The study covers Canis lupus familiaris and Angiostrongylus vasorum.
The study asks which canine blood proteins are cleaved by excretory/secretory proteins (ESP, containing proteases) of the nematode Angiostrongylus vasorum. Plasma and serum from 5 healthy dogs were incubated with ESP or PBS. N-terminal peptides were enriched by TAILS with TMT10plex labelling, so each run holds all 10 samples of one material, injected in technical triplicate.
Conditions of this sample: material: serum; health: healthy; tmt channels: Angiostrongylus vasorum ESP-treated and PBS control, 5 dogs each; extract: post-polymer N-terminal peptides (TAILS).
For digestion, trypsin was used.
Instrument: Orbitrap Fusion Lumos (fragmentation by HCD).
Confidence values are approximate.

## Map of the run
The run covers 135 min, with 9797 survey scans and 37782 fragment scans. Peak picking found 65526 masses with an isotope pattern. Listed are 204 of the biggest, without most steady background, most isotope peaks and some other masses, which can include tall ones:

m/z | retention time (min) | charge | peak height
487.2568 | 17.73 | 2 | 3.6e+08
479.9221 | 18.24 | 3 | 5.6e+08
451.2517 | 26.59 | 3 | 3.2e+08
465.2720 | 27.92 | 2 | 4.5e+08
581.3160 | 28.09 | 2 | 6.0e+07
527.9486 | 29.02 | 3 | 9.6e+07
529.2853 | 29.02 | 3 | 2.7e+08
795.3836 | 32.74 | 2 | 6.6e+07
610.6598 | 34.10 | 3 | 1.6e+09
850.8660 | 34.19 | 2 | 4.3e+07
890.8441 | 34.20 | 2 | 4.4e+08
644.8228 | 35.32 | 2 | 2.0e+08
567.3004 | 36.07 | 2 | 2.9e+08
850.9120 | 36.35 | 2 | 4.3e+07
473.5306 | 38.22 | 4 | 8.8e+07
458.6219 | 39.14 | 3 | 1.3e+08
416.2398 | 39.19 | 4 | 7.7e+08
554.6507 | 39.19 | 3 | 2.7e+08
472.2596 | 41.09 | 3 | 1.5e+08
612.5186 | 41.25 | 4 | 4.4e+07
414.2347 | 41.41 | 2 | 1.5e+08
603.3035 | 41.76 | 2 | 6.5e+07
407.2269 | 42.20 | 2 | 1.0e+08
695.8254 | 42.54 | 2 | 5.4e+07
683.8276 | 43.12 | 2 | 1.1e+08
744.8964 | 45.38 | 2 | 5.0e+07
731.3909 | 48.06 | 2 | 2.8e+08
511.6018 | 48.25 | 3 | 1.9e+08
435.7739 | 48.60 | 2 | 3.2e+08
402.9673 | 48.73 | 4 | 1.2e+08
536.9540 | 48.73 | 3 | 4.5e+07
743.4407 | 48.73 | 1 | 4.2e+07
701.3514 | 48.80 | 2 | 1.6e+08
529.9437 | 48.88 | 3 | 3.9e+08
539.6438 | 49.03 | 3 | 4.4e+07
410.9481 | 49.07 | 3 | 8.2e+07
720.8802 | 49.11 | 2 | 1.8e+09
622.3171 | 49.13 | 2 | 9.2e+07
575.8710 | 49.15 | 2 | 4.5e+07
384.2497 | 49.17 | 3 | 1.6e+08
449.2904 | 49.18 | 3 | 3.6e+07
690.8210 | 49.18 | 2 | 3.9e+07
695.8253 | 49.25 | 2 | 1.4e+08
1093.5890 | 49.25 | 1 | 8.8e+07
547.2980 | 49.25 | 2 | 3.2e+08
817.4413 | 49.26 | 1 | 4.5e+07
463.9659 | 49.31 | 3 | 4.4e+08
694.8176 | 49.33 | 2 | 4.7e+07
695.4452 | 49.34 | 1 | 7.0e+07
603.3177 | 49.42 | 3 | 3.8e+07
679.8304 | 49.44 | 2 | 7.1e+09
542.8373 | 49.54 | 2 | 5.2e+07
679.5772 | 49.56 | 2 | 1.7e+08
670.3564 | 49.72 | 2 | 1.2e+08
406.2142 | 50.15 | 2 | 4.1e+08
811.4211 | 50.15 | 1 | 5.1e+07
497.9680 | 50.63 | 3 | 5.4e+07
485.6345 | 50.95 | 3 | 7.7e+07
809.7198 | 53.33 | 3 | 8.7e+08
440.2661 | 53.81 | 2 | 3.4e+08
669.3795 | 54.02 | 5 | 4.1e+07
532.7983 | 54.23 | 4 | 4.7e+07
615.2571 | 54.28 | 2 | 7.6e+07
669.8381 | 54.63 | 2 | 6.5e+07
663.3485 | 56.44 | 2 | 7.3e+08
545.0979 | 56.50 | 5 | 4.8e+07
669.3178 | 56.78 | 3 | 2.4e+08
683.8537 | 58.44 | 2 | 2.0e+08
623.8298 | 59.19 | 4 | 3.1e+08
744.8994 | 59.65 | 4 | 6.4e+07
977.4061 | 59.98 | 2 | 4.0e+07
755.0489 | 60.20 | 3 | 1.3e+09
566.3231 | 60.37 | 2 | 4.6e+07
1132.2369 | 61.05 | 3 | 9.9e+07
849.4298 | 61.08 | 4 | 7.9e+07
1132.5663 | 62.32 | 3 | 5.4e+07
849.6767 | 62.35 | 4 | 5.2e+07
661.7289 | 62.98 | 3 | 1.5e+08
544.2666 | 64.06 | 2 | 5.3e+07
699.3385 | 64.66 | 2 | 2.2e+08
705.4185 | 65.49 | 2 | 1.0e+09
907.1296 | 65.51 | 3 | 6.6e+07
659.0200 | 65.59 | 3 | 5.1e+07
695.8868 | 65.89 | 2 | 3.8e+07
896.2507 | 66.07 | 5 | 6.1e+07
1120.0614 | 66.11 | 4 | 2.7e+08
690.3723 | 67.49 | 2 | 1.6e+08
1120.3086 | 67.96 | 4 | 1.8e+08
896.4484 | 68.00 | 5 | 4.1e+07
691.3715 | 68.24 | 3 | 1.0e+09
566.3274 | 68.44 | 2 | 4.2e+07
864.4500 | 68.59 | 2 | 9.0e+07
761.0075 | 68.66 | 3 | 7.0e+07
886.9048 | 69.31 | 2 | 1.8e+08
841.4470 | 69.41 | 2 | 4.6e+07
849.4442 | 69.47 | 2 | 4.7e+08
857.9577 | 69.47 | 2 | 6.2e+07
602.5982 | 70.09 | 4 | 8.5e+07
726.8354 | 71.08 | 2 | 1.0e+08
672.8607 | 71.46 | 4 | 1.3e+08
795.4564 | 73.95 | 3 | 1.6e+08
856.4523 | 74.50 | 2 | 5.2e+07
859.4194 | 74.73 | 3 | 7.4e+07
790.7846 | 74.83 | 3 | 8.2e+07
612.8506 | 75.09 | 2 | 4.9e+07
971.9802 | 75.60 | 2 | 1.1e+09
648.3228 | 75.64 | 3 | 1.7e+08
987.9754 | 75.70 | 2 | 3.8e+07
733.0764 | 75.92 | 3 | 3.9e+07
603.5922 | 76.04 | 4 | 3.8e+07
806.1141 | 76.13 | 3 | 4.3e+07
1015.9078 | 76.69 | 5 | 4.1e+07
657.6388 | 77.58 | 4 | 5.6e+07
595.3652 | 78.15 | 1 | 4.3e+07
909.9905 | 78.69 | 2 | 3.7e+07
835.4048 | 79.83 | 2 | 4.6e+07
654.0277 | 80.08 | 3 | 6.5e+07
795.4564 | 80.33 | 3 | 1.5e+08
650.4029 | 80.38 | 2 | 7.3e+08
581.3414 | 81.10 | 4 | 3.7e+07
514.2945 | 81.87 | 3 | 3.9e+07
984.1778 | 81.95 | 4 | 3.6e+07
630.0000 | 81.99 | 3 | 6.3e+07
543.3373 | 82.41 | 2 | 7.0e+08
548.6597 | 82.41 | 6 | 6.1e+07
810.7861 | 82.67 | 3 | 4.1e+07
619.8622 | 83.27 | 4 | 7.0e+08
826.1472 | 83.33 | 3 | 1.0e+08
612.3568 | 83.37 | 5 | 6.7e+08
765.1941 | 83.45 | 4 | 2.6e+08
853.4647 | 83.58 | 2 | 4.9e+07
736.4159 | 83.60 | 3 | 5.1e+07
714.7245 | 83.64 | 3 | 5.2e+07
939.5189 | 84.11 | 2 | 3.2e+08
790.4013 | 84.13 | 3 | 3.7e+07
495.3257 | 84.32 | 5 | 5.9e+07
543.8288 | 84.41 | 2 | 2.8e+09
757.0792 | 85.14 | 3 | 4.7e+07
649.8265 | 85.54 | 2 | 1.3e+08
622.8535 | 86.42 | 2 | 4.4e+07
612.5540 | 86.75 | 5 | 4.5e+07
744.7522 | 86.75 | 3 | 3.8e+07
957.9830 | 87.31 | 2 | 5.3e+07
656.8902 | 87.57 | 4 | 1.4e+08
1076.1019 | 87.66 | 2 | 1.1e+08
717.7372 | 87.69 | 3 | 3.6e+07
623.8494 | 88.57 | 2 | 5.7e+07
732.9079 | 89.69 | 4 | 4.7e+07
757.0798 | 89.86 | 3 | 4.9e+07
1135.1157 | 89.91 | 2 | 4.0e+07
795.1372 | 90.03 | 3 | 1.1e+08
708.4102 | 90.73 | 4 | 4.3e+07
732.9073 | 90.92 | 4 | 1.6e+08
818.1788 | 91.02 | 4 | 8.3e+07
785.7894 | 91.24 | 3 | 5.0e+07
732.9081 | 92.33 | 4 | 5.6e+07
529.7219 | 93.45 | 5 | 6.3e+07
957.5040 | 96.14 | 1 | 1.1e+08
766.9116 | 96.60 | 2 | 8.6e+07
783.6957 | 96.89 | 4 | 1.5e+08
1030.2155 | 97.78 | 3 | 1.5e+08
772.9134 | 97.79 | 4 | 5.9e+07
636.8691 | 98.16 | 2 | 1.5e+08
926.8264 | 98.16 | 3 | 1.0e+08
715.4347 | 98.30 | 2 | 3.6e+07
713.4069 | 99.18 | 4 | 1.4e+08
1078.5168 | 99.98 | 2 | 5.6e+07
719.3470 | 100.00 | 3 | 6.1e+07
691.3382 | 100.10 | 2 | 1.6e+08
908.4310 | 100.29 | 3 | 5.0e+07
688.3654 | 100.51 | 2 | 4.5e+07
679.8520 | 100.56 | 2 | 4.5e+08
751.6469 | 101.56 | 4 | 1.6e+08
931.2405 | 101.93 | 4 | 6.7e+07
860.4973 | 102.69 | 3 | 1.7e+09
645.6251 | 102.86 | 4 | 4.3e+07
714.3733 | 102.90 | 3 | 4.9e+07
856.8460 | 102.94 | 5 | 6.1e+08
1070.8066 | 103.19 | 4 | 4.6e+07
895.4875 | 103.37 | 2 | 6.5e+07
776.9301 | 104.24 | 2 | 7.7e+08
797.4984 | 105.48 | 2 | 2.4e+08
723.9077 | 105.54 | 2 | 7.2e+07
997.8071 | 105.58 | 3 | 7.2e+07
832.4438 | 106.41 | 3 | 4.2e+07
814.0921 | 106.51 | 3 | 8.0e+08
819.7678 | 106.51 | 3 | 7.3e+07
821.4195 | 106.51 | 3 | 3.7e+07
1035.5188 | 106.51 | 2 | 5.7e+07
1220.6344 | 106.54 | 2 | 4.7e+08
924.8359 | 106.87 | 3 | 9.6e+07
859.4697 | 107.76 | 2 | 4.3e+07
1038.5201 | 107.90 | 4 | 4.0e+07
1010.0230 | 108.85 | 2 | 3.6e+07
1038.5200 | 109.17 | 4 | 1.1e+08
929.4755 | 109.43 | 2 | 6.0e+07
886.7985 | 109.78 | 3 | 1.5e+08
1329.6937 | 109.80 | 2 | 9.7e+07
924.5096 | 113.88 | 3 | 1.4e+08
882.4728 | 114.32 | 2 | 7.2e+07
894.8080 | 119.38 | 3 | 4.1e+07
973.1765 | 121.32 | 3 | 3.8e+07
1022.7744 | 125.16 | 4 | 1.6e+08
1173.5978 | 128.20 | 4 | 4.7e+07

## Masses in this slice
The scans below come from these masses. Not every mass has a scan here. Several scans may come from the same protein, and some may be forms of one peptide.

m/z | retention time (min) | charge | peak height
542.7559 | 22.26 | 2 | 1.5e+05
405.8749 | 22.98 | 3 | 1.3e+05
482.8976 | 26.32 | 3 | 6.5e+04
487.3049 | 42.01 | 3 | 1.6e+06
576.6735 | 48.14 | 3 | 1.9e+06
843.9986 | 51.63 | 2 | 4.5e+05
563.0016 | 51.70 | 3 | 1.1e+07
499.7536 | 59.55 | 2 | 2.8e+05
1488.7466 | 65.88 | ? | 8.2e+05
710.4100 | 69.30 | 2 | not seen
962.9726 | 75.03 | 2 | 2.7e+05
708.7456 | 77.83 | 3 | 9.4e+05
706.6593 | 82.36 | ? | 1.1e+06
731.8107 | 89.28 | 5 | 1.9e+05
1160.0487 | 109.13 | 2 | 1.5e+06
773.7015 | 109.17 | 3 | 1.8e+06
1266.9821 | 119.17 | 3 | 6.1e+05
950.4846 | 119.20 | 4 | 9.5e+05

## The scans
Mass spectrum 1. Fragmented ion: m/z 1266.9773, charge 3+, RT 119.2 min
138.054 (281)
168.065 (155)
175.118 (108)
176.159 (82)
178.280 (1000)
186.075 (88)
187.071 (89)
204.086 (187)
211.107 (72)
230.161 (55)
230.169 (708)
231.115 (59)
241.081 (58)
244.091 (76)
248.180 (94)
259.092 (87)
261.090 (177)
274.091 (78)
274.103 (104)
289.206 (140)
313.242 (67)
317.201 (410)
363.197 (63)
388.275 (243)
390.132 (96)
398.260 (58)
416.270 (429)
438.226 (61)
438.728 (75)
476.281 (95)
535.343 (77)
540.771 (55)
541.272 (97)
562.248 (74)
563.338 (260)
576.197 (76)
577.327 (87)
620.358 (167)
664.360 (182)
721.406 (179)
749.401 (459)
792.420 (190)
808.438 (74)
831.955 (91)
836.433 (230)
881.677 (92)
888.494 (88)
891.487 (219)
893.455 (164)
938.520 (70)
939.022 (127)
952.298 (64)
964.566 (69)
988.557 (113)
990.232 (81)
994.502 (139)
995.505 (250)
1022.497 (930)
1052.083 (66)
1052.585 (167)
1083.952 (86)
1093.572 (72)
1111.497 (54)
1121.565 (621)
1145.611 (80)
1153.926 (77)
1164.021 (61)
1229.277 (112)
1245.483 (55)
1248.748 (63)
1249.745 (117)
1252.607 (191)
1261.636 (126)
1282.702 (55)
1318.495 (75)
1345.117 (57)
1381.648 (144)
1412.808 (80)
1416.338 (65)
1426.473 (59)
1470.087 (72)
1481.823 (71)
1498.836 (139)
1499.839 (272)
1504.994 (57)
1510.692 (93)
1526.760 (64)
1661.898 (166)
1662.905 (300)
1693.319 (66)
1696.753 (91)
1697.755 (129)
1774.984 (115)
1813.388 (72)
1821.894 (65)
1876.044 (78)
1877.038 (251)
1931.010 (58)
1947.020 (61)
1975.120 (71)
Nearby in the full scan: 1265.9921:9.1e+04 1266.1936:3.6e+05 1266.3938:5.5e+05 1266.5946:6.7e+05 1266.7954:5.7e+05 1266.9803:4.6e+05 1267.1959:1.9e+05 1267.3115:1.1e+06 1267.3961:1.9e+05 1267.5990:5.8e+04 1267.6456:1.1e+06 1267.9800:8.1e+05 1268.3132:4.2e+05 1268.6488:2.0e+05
Matches:
1. [+229.1629]-SVFGESGEVMEEADQVTLYSYK[+229.1629]VQSTITSR | very strong, 99%
Identified fragments: 175.12 y1, 363.20 y3, 476.28 y4, 577.33 y5, 664.36 y6, 792.42 y7, 891.49 y8, 1248.75 y9, 1498.84 y11, 1661.90 y12, 1774.98 y13, 1876.04 y14, 938.52 y14++, 1052.08 y16++, 317.20 b1, 416.27 b2, 563.34 b3, 620.36 b4, 749.40 b5, 836.43 b6, 893.46 b7, 1022.50 b8, 1121.57 b9, 1252.61 b10, 1381.65 b11, 1510.69 b12, 1696.75 b14, 1481.82 y11-NH3, 398.26 b2-H2O, 289.21 a1, 388.28 a2, 535.34 a3, 721.41 a5, 808.44 a6, 994.50 a8, 1093.57 a9, 187.07 int GE, 231.12 int VM, 241.08 int EE-H2O, 244.09 int DQ, 259.09 int EE, 261.09 int ME, 274.10 int GES, 390.13 int MEE, 230.17 whole tag, 939.02 y14++ isotope, 1662.91 y12 isotope, 1697.76 b14 isotope

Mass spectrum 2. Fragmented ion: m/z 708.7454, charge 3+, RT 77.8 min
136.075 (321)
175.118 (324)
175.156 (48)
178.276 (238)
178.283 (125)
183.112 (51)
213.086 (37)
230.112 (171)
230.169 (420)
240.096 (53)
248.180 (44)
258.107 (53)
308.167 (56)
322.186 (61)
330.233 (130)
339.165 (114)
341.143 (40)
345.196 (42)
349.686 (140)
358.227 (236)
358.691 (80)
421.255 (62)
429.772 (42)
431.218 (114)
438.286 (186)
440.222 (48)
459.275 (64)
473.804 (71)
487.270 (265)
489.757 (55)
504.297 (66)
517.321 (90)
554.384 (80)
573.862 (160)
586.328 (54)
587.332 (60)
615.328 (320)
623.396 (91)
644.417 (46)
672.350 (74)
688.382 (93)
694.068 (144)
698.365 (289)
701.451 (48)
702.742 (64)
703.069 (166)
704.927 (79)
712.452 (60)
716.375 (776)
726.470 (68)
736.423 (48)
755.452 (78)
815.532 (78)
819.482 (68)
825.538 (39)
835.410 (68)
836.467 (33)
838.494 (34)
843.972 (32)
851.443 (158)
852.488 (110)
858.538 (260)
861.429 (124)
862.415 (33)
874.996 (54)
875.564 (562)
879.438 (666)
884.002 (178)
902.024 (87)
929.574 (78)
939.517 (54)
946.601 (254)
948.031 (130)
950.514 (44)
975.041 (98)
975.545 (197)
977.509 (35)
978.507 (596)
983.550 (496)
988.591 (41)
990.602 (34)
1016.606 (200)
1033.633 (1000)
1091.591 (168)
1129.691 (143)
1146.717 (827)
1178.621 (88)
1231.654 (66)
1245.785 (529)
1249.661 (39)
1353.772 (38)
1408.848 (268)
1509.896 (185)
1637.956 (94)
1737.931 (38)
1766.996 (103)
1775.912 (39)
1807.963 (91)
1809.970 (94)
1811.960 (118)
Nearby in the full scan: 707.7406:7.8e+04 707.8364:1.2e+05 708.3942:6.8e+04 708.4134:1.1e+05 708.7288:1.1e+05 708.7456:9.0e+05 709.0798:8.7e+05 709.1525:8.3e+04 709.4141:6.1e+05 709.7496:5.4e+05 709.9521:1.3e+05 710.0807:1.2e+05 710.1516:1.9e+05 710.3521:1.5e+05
Matches:
1. [+229.1629]-QEQTYVISAPK[+229.1629]VFR | very strong, 99%
Identified fragments: 175.12 y1, 322.19 y2, 421.26 y3, 875.56 y5, 438.29 y5++, 946.60 y6, 473.80 y6++, 1033.63 y7, 517.32 y7++, 1146.72 y8, 573.86 y8++, 1245.79 y9, 623.40 y9++, 1408.85 y10, 704.93 y10++, 1509.90 y11, 755.45 y11++, 1637.96 y12, 819.48 y12++, 1767.00 y13, 884.00 y13++, 358.23 b1, 487.27 b2, 615.33 b3, 716.38 b4, 879.44 b5, 978.51 b6, 1091.59 b7, 1178.62 b8, 1249.66 b9, 852.49 b11++, 902.02 b12++, 858.54 y5-NH3, 429.77 y5-NH3++, 929.57 y6-NH3, 1016.61 y7-NH3, 1129.69 y8-NH3, 875.00 y13-H2O++, 698.37 b4-H2O, 861.43 b5-H2O, 862.42 b5-NH3, 1231.65 b9-H2O, 843.97 b11-NH3++, 330.23 a1, 459.28 a2, 587.33 a3, 688.38 a4, 851.44 a5, 950.51 a6, 702.74 precursor-H2O+++, 703.07 precursor-NH3+++, 230.11 int QT, 240.10 int EQ-H2O, 258.11 int EQ, 554.38 int PK[+229.1629]V, 701.45 int PK[+229.1629]VF, 136.08 immonium Y, 230.17 whole tag

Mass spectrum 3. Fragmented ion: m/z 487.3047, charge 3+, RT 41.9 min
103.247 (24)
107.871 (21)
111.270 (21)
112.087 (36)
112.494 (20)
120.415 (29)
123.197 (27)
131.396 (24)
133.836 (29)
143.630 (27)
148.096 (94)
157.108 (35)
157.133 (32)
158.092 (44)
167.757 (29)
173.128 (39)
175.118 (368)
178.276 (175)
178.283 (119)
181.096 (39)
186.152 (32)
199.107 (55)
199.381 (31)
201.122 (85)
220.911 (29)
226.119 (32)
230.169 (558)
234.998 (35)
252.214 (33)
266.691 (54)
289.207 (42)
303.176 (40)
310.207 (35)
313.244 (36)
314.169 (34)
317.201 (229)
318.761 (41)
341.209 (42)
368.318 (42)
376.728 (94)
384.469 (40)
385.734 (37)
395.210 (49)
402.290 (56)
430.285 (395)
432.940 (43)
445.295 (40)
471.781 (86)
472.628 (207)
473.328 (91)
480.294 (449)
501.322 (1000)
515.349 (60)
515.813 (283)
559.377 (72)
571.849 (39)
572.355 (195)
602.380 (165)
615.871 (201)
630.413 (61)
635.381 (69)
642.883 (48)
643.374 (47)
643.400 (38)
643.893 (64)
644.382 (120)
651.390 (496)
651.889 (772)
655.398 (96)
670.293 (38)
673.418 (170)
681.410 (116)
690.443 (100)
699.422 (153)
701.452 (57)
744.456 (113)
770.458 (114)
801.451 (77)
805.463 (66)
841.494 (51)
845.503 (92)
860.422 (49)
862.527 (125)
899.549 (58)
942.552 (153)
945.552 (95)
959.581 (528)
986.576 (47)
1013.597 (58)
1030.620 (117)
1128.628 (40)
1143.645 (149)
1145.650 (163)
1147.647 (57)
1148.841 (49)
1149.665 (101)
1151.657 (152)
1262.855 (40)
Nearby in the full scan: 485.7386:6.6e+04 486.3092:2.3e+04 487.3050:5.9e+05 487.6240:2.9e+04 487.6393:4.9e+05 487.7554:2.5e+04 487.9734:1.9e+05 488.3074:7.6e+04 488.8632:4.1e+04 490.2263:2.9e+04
Matches:
1. [+229.1629]-SLAPTAASK[+229.1629]R | very strong, 99%
Identified fragments: 175.12 y1, 266.69 y2++, 310.21 y3++, 690.44 y4, 862.53 y6, 959.58 y7, 480.29 y7++, 1030.62 y8, 515.81 y8++, 572.36 y9++, 317.20 b1, 430.29 b2, 501.32 b3, 699.42 b5, 770.46 b6, 841.49 b7, 643.40 b9++, 157.11 y1-H2O, 158.09 y1-NH3, 515.35 y2-NH3, 602.38 y3-NH3, 673.42 y4-NH3, 744.46 y5-NH3, 845.50 y6-NH3, 942.55 y7-NH3, 471.78 y7-NH3++, 1013.60 y8-NH3, 681.41 b5-H2O, 289.21 a1, 402.29 a2, 473.33 a3, 181.10 int PT-H2O, 199.11 int PT, 445.30 int SK[+229.1629], 112.09 immonium R-NH3, 230.17 whole tag

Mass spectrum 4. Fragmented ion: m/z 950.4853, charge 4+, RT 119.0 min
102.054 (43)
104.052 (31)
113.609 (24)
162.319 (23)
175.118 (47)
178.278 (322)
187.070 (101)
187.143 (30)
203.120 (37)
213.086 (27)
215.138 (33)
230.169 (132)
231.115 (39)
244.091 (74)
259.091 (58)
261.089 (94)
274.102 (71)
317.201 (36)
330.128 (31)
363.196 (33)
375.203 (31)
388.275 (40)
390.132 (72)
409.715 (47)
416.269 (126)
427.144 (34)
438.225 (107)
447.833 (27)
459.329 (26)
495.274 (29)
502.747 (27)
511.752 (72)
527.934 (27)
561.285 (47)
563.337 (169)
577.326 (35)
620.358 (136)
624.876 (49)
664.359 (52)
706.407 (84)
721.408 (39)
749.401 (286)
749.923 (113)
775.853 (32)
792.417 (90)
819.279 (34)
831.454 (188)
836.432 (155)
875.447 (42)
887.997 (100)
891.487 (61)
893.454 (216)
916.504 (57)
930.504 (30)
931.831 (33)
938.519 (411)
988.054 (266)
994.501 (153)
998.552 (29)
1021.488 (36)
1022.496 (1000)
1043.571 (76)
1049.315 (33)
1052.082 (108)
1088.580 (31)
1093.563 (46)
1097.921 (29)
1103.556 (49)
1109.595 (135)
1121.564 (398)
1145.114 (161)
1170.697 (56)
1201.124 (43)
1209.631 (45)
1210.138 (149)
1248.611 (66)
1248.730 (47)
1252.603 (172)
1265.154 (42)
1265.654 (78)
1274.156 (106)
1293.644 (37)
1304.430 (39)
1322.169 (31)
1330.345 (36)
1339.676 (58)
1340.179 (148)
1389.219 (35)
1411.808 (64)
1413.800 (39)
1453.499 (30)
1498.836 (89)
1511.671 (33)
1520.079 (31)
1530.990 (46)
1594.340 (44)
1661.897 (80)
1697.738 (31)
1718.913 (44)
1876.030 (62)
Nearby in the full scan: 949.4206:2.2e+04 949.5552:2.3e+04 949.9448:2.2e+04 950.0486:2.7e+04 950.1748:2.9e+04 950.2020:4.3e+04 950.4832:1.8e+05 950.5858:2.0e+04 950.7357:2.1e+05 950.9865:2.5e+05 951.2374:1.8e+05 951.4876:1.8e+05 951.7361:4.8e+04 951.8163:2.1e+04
Same neutral mass as scan 1, at another charge and at about the same time. Shared peaks include that scan's y6, y7, y8, y11, y12, y14, y14++ and y16++.
Matches:
1. [+229.1629]-SVFGESGEVMEEADQVTLYSYK[+229.1629]VQSTITSR | very strong, 99%
Identified fragments: 175.12 y1, 363.20 y3, 577.33 y5, 664.36 y6, 792.42 y7, 891.49 y8, 624.88 y9++, 1411.81 y10, 706.41 y10++, 1498.84 y11, 749.92 y11++, 1661.90 y12, 831.45 y12++, 888.00 y13++, 1876.03 y14, 938.52 y14++, 988.05 y15++, 1052.08 y16++, 1109.60 y17++, 1145.11 y18++, 1209.63 y19++, 1274.16 y20++, 1339.68 y21++, 1389.22 y22++, 317.20 b1, 416.27 b2, 563.34 b3, 620.36 b4, 749.40 b5, 836.43 b6, 893.45 b7, 1022.50 b8, 1121.56 b9, 1252.60 b10, 1043.57 y16-NH3++, 1201.12 y19-NH3++, 1265.15 y20-H2O++, 1265.65 y20-NH3++, 875.45 b7-H2O, 1103.56 b9-H2O, 388.28 a2, 721.41 a5, 994.50 a8, 1093.56 a9, 187.07 int GE, 187.14 int TL-CO, 203.12 int VM-CO, 215.14 int TL, 231.12 int VM, 244.09 int DQ, 259.09 int EE, 261.09 int ME, 274.10 int GES, 330.13 int EEA, 390.13 int MEE, 102.05 immonium E, 104.05 immonium M, 230.17 whole tag, 1340.18 y21++ isotope

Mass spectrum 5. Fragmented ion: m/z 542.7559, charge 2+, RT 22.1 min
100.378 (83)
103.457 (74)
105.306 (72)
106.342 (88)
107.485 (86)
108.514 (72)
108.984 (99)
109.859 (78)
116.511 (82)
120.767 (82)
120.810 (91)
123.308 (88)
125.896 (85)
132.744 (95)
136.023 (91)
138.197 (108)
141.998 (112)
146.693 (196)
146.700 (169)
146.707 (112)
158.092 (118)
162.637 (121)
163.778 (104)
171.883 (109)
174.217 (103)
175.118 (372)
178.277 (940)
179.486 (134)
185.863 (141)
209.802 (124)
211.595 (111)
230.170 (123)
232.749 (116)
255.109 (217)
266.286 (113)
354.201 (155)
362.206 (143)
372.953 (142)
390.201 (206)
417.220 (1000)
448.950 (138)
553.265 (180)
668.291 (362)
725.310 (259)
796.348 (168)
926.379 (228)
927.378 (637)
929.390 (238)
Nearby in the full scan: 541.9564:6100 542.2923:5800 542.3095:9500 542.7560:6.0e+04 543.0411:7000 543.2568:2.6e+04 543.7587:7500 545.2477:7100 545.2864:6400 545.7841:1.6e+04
Matches:
1. [+229.1629]-C[+57.0215]YDGANR | very strong, 98%
Identified fragments: 175.12 y1, 417.22 y4, 390.20 b1, 553.27 b2, 668.29 b3, 725.31 b4, 796.35 b5, 158.09 y1-NH3, 362.21 a1, 230.17 whole tag

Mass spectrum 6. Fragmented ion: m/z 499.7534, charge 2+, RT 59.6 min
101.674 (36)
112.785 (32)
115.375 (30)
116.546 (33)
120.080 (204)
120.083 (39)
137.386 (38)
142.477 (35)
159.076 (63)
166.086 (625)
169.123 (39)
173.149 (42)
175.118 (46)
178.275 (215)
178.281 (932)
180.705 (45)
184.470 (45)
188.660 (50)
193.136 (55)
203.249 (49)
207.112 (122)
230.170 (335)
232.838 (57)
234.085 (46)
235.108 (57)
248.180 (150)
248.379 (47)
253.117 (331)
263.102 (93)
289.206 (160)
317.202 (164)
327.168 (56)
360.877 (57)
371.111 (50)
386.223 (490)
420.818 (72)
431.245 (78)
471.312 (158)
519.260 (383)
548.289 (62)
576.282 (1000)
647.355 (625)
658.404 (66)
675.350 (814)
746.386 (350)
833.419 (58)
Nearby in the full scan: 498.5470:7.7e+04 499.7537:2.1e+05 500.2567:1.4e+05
Matches:
1. [+229.1629]-SSDGVASF | very strong, 99%
Identified fragments: 166.09 y1, 253.12 y2, 317.20 b1, 519.26 b3, 576.28 b4, 675.35 b5, 746.39 b6, 833.42 b7, 235.11 y2-H2O, 386.22 b2-H2O, 289.21 a1, 548.29 a4, 647.36 a5, 159.08 int AS, 120.08 immonium F, 230.17 whole tag

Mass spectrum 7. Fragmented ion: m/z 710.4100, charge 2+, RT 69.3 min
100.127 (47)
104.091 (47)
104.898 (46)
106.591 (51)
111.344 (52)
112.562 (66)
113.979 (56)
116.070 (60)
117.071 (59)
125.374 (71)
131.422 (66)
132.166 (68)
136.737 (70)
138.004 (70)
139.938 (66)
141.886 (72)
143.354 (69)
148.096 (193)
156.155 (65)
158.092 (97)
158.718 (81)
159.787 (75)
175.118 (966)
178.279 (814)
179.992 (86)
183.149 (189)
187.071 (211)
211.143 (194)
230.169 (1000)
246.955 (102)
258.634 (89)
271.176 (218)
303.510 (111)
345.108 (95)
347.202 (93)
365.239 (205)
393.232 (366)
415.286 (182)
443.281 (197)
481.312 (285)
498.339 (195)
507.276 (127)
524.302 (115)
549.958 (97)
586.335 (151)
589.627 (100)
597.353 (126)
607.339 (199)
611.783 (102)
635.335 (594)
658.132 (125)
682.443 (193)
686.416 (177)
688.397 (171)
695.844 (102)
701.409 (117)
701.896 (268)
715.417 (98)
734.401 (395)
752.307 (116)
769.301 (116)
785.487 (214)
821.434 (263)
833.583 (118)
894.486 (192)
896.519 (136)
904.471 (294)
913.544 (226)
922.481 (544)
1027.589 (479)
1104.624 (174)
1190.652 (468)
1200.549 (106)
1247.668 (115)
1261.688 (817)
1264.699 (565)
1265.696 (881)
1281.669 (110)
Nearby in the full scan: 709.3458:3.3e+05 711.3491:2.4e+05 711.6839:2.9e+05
Matches:
1. [+229.1629]-YNQVSTPLLR | very strong, 99%
Identified fragments: 175.12 y1, 498.34 y4, 686.42 y6, 785.49 y7, 913.54 y8, 1027.59 y9, 393.23 b1, 507.28 b2, 635.34 b3, 734.40 b4, 821.43 b5, 922.48 b6, 158.09 y1-NH3, 271.18 y2-NH3, 481.31 y4-NH3, 896.52 y8-NH3, 904.47 b6-H2O, 365.24 a1, 607.34 a3, 894.49 a6, 701.41 precursor-H2O++, 701.90 precursor-NH3++, 230.17 whole tag

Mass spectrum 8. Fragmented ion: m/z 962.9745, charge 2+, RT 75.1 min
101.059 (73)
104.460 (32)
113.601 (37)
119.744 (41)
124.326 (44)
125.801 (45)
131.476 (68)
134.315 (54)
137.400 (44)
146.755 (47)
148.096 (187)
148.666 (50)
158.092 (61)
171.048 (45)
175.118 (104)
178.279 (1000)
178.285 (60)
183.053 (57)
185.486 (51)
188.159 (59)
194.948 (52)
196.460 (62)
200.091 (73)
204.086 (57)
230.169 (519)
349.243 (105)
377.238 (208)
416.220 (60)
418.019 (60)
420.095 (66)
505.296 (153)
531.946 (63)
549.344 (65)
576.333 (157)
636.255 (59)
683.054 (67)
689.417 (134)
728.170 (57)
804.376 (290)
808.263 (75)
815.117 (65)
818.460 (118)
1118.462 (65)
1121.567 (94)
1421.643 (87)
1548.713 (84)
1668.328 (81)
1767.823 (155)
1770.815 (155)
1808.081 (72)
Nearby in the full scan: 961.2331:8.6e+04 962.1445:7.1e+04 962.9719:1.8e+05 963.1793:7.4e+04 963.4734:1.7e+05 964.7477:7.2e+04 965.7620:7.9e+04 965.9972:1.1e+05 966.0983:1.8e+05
Matches:
1. [+229.1629]-FQALETSDLGC[+57.0215]GAGGGR | strong, 90%
Identified fragments: 175.12 y1, 804.38 y9, 1548.71 y16, 377.24 b1, 505.30 b2, 576.33 b3, 689.42 b4, 818.46 b5, 1121.57 b8, 158.09 y1-NH3, 349.24 a1, 230.17 whole tag

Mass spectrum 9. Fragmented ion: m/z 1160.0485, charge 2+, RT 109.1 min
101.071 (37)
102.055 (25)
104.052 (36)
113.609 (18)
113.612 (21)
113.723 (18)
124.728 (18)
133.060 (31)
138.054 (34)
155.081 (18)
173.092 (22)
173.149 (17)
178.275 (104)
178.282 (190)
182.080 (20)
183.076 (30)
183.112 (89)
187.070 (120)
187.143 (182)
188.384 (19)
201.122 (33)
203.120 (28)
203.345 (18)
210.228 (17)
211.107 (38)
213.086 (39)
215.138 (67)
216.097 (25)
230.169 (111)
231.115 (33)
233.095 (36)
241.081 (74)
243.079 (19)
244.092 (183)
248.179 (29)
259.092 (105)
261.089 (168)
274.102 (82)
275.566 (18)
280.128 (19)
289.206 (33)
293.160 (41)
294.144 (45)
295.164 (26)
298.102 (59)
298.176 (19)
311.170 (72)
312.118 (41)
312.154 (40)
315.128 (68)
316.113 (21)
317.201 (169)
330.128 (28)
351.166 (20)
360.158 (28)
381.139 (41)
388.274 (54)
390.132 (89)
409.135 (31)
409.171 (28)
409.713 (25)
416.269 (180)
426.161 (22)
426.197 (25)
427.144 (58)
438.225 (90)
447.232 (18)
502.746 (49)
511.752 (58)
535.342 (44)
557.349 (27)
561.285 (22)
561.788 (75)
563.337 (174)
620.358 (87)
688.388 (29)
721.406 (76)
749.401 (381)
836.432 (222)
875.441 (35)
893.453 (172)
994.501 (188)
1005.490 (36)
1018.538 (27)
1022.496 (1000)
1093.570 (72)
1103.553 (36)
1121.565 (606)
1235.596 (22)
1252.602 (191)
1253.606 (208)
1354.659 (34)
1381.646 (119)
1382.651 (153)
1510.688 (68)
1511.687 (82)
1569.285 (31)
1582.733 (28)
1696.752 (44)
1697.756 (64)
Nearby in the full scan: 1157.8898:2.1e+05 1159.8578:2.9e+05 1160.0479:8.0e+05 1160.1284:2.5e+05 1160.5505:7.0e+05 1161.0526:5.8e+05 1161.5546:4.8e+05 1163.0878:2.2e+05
Against scan 1, the neutral mass is about 1479.83 Da lighter. Recurring here: that scan's b6, b7, b8, b9, b10, b11, b12 and b14. Shifted by that mass: that scan's y13 to 295.16 (y2 here).
Matches:
1. [+229.1629]-SVFGESGEVMEEADQVTLY | very strong, 99%
Identified fragments: 182.08 y1, 295.16 y2, 317.20 b1, 416.27 b2, 563.34 b3, 620.36 b4, 749.40 b5, 836.43 b6, 893.45 b7, 1022.50 b8, 1121.57 b9, 1252.60 b10, 1381.65 b11, 1510.69 b12, 1696.75 b14, 875.44 b7-H2O, 1103.55 b9-H2O, 289.21 a1, 388.27 a2, 535.34 a3, 721.41 a5, 994.50 a8, 1093.57 a9, 183.11 int VT-H2O, 187.07 int GE, 187.14 int TL-CO, 201.12 int VT, 203.12 int VM-CO, 215.14 int TL, 216.10 int DQ-CO, 231.12 int VM, 233.10 int ME-CO, 241.08 int EE-H2O, 243.08 int ME-H2O, 244.09 int DQ, 259.09 int EE, 261.09 int ME, 274.10 int GES, 298.10 int EAD-H2O, 312.12 int EEA-H2O, 315.13 int ADQ, 316.11 int EAD, 330.13 int EEA, 360.16 int EVM, 390.13 int MEE, 101.07 immonium Q, 102.06 immonium E, 104.05 immonium M, 230.17 whole tag, 1253.61 b10 isotope, 1382.65 b11 isotope, 1511.69 b12 isotope, 1697.76 b14 isotope

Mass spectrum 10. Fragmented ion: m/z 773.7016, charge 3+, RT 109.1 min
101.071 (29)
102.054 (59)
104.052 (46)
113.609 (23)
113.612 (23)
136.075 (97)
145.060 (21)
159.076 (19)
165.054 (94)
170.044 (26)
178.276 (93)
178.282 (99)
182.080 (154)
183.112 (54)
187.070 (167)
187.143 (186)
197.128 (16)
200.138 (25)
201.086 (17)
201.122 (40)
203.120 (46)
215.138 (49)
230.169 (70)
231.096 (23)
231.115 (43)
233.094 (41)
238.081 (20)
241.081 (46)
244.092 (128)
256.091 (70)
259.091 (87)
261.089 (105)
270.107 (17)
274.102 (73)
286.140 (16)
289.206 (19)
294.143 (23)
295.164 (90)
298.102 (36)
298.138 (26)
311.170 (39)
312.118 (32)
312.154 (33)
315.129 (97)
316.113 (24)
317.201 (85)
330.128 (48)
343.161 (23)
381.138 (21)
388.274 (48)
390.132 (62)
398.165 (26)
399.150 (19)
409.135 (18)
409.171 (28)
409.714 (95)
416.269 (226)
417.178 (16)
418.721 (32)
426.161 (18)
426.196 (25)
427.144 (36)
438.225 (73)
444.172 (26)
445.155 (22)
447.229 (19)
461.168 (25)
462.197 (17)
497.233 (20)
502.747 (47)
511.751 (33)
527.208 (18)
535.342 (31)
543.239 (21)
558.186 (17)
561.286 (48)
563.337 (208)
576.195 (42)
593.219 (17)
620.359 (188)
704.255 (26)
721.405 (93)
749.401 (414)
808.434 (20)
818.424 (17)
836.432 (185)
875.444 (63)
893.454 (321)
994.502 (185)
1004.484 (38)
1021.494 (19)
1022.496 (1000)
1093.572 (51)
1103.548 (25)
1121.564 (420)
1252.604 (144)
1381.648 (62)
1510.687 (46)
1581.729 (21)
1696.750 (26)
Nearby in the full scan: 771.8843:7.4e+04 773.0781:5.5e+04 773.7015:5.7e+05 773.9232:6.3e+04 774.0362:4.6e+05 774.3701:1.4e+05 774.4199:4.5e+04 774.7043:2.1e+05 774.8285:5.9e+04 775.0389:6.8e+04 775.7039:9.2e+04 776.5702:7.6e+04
Same neutral mass as scan 9, at another charge and at about the same time. The peaks in common include that scan's b8, b9, b10, b11, b12, b14, y1 and y2.
Matches:
1. [+229.1629]-SVFGESGEVMEEADQVTLY | very strong, 99%
Identified fragments: 182.08 y1, 295.16 y2, 317.20 b1, 416.27 b2, 563.34 b3, 620.36 b4, 749.40 b5, 836.43 b6, 893.45 b7, 1022.50 b8, 1121.56 b9, 1252.60 b10, 1381.65 b11, 1510.69 b12, 1581.73 b13, 1696.75 b14, 818.42 b6-H2O, 875.44 b7-H2O, 1004.48 b8-H2O, 1103.55 b9-H2O, 289.21 a1, 388.27 a2, 535.34 a3, 721.41 a5, 808.43 a6, 994.50 a8, 1093.57 a9, 145.06 int SG, 159.08 int GE-CO, 183.11 int VT-H2O, 187.07 int GE, 187.14 int TL-CO, 197.13 int TL-H2O, 201.09 int EA, 201.12 int VT, 203.12 int VM-CO, 215.14 int TL, 231.10 int EE-CO, 231.12 int VM, 233.09 int ME-CO, 241.08 int EE-H2O, 244.09 int DQ, 256.09 int GES-H2O, 259.09 int EE, 261.09 int ME, 274.10 int GES, 286.14 int GEV, 298.10 int EAD-H2O, 312.12 int EEA-H2O, 315.13 int ADQ, 316.11 int EAD, 330.13 int EEA, 343.16 int DQV, 390.13 int MEE, 417.18 int GEVM, 444.17 int EADQ, 445.16 int EEAD, 461.17 int MEEA, 101.07 immonium Q, 102.05 immonium E, 104.05 immonium M, 136.08 immonium Y, 230.17 whole tag

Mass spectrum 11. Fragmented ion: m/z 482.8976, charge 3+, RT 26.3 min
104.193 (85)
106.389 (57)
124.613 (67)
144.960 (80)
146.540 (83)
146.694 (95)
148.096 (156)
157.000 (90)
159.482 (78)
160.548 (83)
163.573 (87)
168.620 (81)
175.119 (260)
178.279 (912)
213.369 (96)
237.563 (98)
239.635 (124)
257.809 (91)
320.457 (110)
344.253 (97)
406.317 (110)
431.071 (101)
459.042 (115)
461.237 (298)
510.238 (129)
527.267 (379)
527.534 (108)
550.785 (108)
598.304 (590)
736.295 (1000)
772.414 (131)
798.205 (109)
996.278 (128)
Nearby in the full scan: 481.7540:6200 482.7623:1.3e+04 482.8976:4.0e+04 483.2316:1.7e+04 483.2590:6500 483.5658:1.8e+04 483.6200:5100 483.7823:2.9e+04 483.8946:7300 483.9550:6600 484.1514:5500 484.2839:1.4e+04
Matches:
1. [+229.1629]-AC[+57.0215]C[+57.0215]DIASQHR | very strong, 99%
Identified fragments: 175.12 y1, 527.27 y4, 598.30 y5, 461.24 b2, 736.30 b4, 510.24 y4-NH3

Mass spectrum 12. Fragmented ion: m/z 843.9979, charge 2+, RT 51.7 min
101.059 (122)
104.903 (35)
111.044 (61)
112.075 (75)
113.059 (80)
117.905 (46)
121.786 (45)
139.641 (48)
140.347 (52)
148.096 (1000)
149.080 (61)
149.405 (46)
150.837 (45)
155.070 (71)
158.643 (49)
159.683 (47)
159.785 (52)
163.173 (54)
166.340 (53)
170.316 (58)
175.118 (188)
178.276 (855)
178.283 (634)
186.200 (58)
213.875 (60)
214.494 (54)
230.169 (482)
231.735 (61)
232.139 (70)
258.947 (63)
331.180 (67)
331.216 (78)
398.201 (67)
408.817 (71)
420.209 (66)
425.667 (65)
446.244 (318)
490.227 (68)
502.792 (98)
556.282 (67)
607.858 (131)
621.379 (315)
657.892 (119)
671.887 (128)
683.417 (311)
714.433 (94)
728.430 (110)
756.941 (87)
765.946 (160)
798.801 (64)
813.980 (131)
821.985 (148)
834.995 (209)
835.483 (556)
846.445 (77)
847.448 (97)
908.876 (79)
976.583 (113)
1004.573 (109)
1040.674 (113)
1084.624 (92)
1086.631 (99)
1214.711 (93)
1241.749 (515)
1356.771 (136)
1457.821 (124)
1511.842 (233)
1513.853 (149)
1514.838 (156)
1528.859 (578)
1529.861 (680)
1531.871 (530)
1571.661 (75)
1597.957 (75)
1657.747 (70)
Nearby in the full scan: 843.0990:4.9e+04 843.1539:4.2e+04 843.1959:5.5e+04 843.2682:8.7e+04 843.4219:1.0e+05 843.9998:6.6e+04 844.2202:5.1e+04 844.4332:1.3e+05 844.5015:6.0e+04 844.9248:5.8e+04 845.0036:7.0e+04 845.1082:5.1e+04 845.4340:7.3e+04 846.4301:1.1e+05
Matches:
1. [+229.1629]-TDSNK[+229.1629]PLQLGR | very strong, 99%
Identified fragments: 175.12 y1, 232.14 y2, 683.42 y6, 1040.67 y7, 1241.75 y9, 621.38 y9++, 1356.77 y10, 331.22 b1, 446.24 b2, 1004.57 b5, 502.79 b5++, 1214.71 b7, 607.86 b7++, 671.89 b8++, 728.43 b9++, 756.94 b10++, 976.58 a5, 835.00 precursor-H2O++, 835.48 precursor-NH3++, 230.17 whole tag

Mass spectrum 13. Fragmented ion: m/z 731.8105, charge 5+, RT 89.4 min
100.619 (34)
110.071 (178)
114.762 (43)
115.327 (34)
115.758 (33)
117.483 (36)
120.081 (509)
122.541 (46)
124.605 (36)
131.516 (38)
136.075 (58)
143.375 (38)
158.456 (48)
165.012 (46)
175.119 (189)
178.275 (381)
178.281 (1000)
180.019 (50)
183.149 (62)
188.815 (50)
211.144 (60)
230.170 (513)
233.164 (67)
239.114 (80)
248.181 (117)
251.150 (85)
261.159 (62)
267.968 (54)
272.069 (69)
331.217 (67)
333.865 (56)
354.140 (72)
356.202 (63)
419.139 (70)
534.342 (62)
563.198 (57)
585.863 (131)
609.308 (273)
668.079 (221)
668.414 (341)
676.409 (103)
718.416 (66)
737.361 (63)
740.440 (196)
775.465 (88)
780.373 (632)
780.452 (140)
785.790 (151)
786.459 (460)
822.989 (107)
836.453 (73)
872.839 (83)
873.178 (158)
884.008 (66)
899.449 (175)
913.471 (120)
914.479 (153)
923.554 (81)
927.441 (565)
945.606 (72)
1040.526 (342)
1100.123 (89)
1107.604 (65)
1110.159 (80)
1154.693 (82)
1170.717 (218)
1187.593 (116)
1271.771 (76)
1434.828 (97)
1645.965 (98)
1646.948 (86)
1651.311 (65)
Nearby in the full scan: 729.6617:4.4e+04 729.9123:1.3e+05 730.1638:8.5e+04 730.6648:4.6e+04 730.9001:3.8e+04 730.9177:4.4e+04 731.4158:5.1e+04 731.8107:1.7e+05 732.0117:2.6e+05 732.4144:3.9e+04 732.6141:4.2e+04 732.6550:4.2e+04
Matches:
1. [+229.1629]-TYDNGFLFIHTDK[+229.1629]PIYTPQQSVK[+229.1629]VR | very strong, 99%
Identified fragments: 175.12 y1, 945.61 y6, 1170.72 y8, 585.86 y8++, 1271.77 y9, 1434.83 y10, 822.99 y12++, 668.08 y13+++, 785.79 y16+++, 331.22 b1, 609.31 b3, 780.37 b5, 927.44 b6, 1040.53 b7, 1187.59 b8, 899.45 a6, 354.14 int HTD, 110.07 immonium H, 120.08 immonium F, 136.08 immonium Y, 230.17 whole tag, 668.41 y13+++ isotope

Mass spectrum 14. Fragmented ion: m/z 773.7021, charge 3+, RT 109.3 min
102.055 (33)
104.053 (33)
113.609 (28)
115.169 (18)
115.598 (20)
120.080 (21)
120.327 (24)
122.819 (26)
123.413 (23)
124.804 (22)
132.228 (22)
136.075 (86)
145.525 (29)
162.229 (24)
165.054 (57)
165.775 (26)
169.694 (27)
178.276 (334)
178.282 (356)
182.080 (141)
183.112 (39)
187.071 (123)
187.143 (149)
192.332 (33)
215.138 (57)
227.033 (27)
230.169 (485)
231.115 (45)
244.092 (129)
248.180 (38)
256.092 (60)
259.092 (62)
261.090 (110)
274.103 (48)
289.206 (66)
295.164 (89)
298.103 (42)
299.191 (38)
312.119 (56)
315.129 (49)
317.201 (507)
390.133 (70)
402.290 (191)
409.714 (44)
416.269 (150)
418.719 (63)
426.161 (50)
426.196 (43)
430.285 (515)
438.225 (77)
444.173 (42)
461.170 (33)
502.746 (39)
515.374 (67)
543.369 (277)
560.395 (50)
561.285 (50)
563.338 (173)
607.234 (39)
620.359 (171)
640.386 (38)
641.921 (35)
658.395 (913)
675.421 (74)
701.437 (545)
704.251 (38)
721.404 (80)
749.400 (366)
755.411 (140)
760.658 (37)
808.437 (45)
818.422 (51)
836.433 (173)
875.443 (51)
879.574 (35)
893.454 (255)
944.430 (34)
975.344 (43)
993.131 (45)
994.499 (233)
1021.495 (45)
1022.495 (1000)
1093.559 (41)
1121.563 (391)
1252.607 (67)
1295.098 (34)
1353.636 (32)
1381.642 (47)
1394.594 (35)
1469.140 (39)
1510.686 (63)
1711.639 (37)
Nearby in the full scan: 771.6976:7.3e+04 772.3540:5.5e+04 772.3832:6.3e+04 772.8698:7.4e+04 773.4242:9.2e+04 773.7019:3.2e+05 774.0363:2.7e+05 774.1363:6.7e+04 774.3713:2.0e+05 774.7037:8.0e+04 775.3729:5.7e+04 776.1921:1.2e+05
The same precursor as scan 10 and at about the same time. The peaks in common include scan 10's b7, b8, b9, b10, b11, b12, y1 and y2.
Matches:
1. [+229.1629]-SVFGESGEVMEEADQVTLY | very strong, 99%
Identified fragments: 182.08 y1, 295.16 y2, 317.20 b1, 416.27 b2, 563.34 b3, 620.36 b4, 749.40 b5, 836.43 b6, 893.45 b7, 1022.50 b8, 1121.56 b9, 1252.61 b10, 1381.64 b11, 1510.69 b12, 818.42 b6-H2O, 875.44 b7-H2O, 289.21 a1, 721.40 a5, 808.44 a6, 994.50 a8, 256.09 int GES-H2O, 274.10 int GES, 315.13 int ADQ, 390.13 int MEE, 444.17 int EADQ, 461.17 int MEEA, 102.06 immonium E, 104.05 immonium M, 120.08 immonium F, 136.08 immonium Y, 230.17 whole tag

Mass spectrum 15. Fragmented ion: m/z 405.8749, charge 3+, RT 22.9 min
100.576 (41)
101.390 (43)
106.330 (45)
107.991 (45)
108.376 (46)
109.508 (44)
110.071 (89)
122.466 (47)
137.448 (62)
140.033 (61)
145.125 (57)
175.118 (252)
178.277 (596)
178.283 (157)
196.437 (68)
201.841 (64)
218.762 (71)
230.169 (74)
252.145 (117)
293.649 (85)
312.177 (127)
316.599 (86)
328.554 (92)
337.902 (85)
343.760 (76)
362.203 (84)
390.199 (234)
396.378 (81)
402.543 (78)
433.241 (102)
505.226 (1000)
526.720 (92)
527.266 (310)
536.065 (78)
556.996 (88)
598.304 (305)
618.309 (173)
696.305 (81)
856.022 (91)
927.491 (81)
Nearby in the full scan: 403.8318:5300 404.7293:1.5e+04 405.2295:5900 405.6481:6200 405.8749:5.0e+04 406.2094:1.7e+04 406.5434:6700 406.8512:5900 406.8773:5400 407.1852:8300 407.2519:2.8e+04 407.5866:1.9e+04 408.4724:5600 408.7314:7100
Compared with scan 11, this peptide measures about 231.07 Da lighter. Recurring here: scan 11's y1, y4 and y5. Moved by the same mass: scan 11's b4 to 505.23 (b2 here).
Matches:
1. [+229.1629]-C[+57.0215]DIASQHR | very strong, 99%
Identified fragments: 175.12 y1, 312.18 y2, 527.27 y4, 598.30 y5, 390.20 b1, 505.23 b2, 618.31 b3, 362.20 a1, 110.07 immonium H, 230.17 whole tag

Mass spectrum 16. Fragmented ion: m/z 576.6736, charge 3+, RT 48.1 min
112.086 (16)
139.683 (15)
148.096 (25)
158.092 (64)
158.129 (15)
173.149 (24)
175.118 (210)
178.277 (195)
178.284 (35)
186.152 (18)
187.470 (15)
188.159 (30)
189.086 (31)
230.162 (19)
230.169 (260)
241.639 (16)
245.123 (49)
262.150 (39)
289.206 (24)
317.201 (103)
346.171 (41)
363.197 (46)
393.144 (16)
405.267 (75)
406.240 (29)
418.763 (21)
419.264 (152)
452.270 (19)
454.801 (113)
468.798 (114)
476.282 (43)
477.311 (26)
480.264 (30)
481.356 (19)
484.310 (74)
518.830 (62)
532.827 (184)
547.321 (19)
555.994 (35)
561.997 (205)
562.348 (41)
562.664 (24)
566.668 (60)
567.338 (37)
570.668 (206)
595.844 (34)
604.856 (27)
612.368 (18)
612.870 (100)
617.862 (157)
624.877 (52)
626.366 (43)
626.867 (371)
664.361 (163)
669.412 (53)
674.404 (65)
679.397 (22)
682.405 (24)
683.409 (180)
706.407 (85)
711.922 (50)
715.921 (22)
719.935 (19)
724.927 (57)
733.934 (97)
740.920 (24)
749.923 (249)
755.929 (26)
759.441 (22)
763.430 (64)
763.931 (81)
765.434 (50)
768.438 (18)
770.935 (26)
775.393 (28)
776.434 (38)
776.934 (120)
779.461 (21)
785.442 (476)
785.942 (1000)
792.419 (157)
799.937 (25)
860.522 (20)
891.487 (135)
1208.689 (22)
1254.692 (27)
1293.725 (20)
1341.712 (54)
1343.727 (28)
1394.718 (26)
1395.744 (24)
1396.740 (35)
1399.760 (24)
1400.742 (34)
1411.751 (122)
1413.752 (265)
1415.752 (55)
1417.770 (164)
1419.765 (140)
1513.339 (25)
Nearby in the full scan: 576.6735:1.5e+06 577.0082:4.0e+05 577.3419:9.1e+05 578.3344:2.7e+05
Against scan 1, the neutral mass is about 2070.91 Da lighter. Shared peaks include that scan's b1, y1, y3, y4, y6, y7 and y8.
Matches:
1. [+229.1629]-SYK[+229.1629]VQSTITSR | very strong, 99%
Identified fragments: 175.12 y1, 262.15 y2, 363.20 y3, 476.28 y4, 664.36 y6, 792.42 y7, 891.49 y8, 624.88 y9++, 706.41 y10++, 317.20 b1, 480.26 b2, 419.26 b3++, 468.80 b4++, 532.83 b5++, 626.87 b7++, 683.41 b8++, 733.93 b9++, 158.09 y1-NH3, 245.12 y2-NH3, 346.17 y3-NH3, 775.39 y7-NH3, 567.34 b6-H2O++, 617.86 b7-H2O++, 674.40 b8-H2O++, 724.93 b9-H2O++, 768.44 b10-H2O++, 289.21 a1, 452.27 a2, 570.67 precursor-H2O+++, 112.09 immonium R-NH3, 230.17 whole tag

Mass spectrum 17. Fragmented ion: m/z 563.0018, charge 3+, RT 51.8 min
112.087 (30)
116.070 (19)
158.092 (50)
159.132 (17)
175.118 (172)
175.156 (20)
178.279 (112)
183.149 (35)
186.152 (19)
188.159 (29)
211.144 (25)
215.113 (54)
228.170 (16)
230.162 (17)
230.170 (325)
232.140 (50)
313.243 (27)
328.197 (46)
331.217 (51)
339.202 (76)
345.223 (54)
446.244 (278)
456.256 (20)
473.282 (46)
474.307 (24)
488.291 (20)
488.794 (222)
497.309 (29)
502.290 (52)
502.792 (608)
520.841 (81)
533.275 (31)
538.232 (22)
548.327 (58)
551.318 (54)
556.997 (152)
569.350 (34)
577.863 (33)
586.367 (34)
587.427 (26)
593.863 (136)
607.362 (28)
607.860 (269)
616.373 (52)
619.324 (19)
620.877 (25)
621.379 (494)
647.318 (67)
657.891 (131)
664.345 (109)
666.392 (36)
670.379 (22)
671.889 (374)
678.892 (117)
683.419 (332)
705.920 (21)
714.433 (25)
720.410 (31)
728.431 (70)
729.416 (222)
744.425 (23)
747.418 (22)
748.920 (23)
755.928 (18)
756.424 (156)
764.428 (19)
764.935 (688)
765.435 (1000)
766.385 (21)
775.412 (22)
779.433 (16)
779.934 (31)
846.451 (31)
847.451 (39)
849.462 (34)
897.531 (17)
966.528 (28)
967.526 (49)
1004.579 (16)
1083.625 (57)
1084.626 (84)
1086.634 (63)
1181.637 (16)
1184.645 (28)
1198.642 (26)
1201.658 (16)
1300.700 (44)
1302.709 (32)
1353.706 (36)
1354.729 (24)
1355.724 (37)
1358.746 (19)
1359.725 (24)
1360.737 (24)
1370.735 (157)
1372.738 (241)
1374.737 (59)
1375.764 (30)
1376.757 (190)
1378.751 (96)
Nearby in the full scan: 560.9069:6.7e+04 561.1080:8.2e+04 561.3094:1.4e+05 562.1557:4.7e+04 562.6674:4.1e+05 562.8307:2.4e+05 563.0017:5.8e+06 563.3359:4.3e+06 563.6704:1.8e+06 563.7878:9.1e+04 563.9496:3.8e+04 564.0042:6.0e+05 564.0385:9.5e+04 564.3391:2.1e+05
The same neutral mass as scan 12, in a different charge state and at about the same time. The peaks in common include scan 12's b5++, b7++, b8++, b9++, y1, y2, y6 and y9++.
Matches:
1. [+229.1629]-TDSNK[+229.1629]PLQLGR | very strong, 99%
Identified fragments: 175.12 y1, 232.14 y2, 345.22 y3, 473.28 y4, 586.37 y5, 683.42 y6, 520.84 y7++, 577.86 y8++, 621.38 y9++, 678.89 y10++, 331.22 b1, 446.24 b2, 533.28 b3, 647.32 b4, 1004.58 b5, 502.79 b5++, 551.32 b6++, 607.86 b7++, 671.89 b8++, 728.43 b9++, 158.09 y1-NH3, 215.11 y2-NH3, 328.20 y3-NH3, 456.26 y4-NH3, 666.39 y6-NH3, 670.38 y10-NH3++, 1083.63 b6-H2O, 619.32 a4, 557.00 precursor-H2O+++, 183.15 int PL-CO, 211.14 int PL, 339.20 int PLQ, 112.09 immonium R-NH3, 230.17 whole tag

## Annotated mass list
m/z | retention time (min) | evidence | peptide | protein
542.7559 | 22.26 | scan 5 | [+229.1629]-C[+57.0215]YDGANR | Complement C5 (A0A8I3NVC1)
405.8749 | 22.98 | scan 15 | [+229.1629]-C[+57.0215]DIASQHR | Complement C5 (A0A8I3NVC1)
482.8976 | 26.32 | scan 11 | [+229.1629]-AC[+57.0215]C[+57.0215]DIASQHR | Complement C5 (A0A8I3NVC1)
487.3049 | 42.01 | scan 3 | [+229.1629]-SLAPTAASK[+229.1629]R | ITIH2
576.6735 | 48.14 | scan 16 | [+229.1629]-SYK[+229.1629]VQSTITSR | ITIH2
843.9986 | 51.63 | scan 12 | [+229.1629]-TDSNK[+229.1629]PLQLGR | Complement C5 (A0A8I3NVC1)
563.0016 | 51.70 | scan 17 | [+229.1629]-TDSNK[+229.1629]PLQLGR | Complement C5 (A0A8I3NVC1)
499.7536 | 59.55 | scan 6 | [+229.1629]-SSDGVASF | Complement C5 (A0A8I3NVC1)
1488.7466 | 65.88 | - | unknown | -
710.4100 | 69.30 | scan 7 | [+229.1629]-YNQVSTPLLR | ITIH2
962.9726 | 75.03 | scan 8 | [+229.1629]-FQALETSDLGC[+57.0215]GAGGGR | Complement C5 (A0A8I3NVC1)
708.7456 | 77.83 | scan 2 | [+229.1629]-QEQTYVISAPK[+229.1629]VFR | Complement C5 (A0A8I3NVC1)
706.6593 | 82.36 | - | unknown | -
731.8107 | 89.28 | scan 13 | [+229.1629]-TYDNGFLFIHTDK[+229.1629]PIYTPQQSVK[+229.1629]VR | Complement C5 (A0A8I3NVC1)
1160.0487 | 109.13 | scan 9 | [+229.1629]-SVFGESGEVMEEADQVTLY | ITIH2
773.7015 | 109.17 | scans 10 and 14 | [+229.1629]-SVFGESGEVMEEADQVTLY | ITIH2
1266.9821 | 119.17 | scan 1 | [+229.1629]-SVFGESGEVMEEADQVTLYSYK[+229.1629]VQSTITSR | ITIH2
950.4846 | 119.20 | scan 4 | [+229.1629]-SVFGESGEVMEEADQVTLYSYK[+229.1629]VQSTITSR | ITIH2

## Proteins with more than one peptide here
- Scans 1, 3, 4, 7, 9, 10, 14 and 16: 5 peptides of Inter-alpha-trypsin inhibitor heavy chain 2 (ITIH2, A0A8C0LRI0, Canis lupus). These scans cover residues 55-84, 490-499 and 597-606 of its 946 residues.
- Scans 2, 5, 6, 8, 11, 12, 13, 15 and 17: 8 peptides of Complement C5 (C5, A0A8I3NVC1, Canis lupus). These scans cover residues 19-32, 120-144, 413-420, 624-640, 699-705 and 730-750 of its 1680 residues.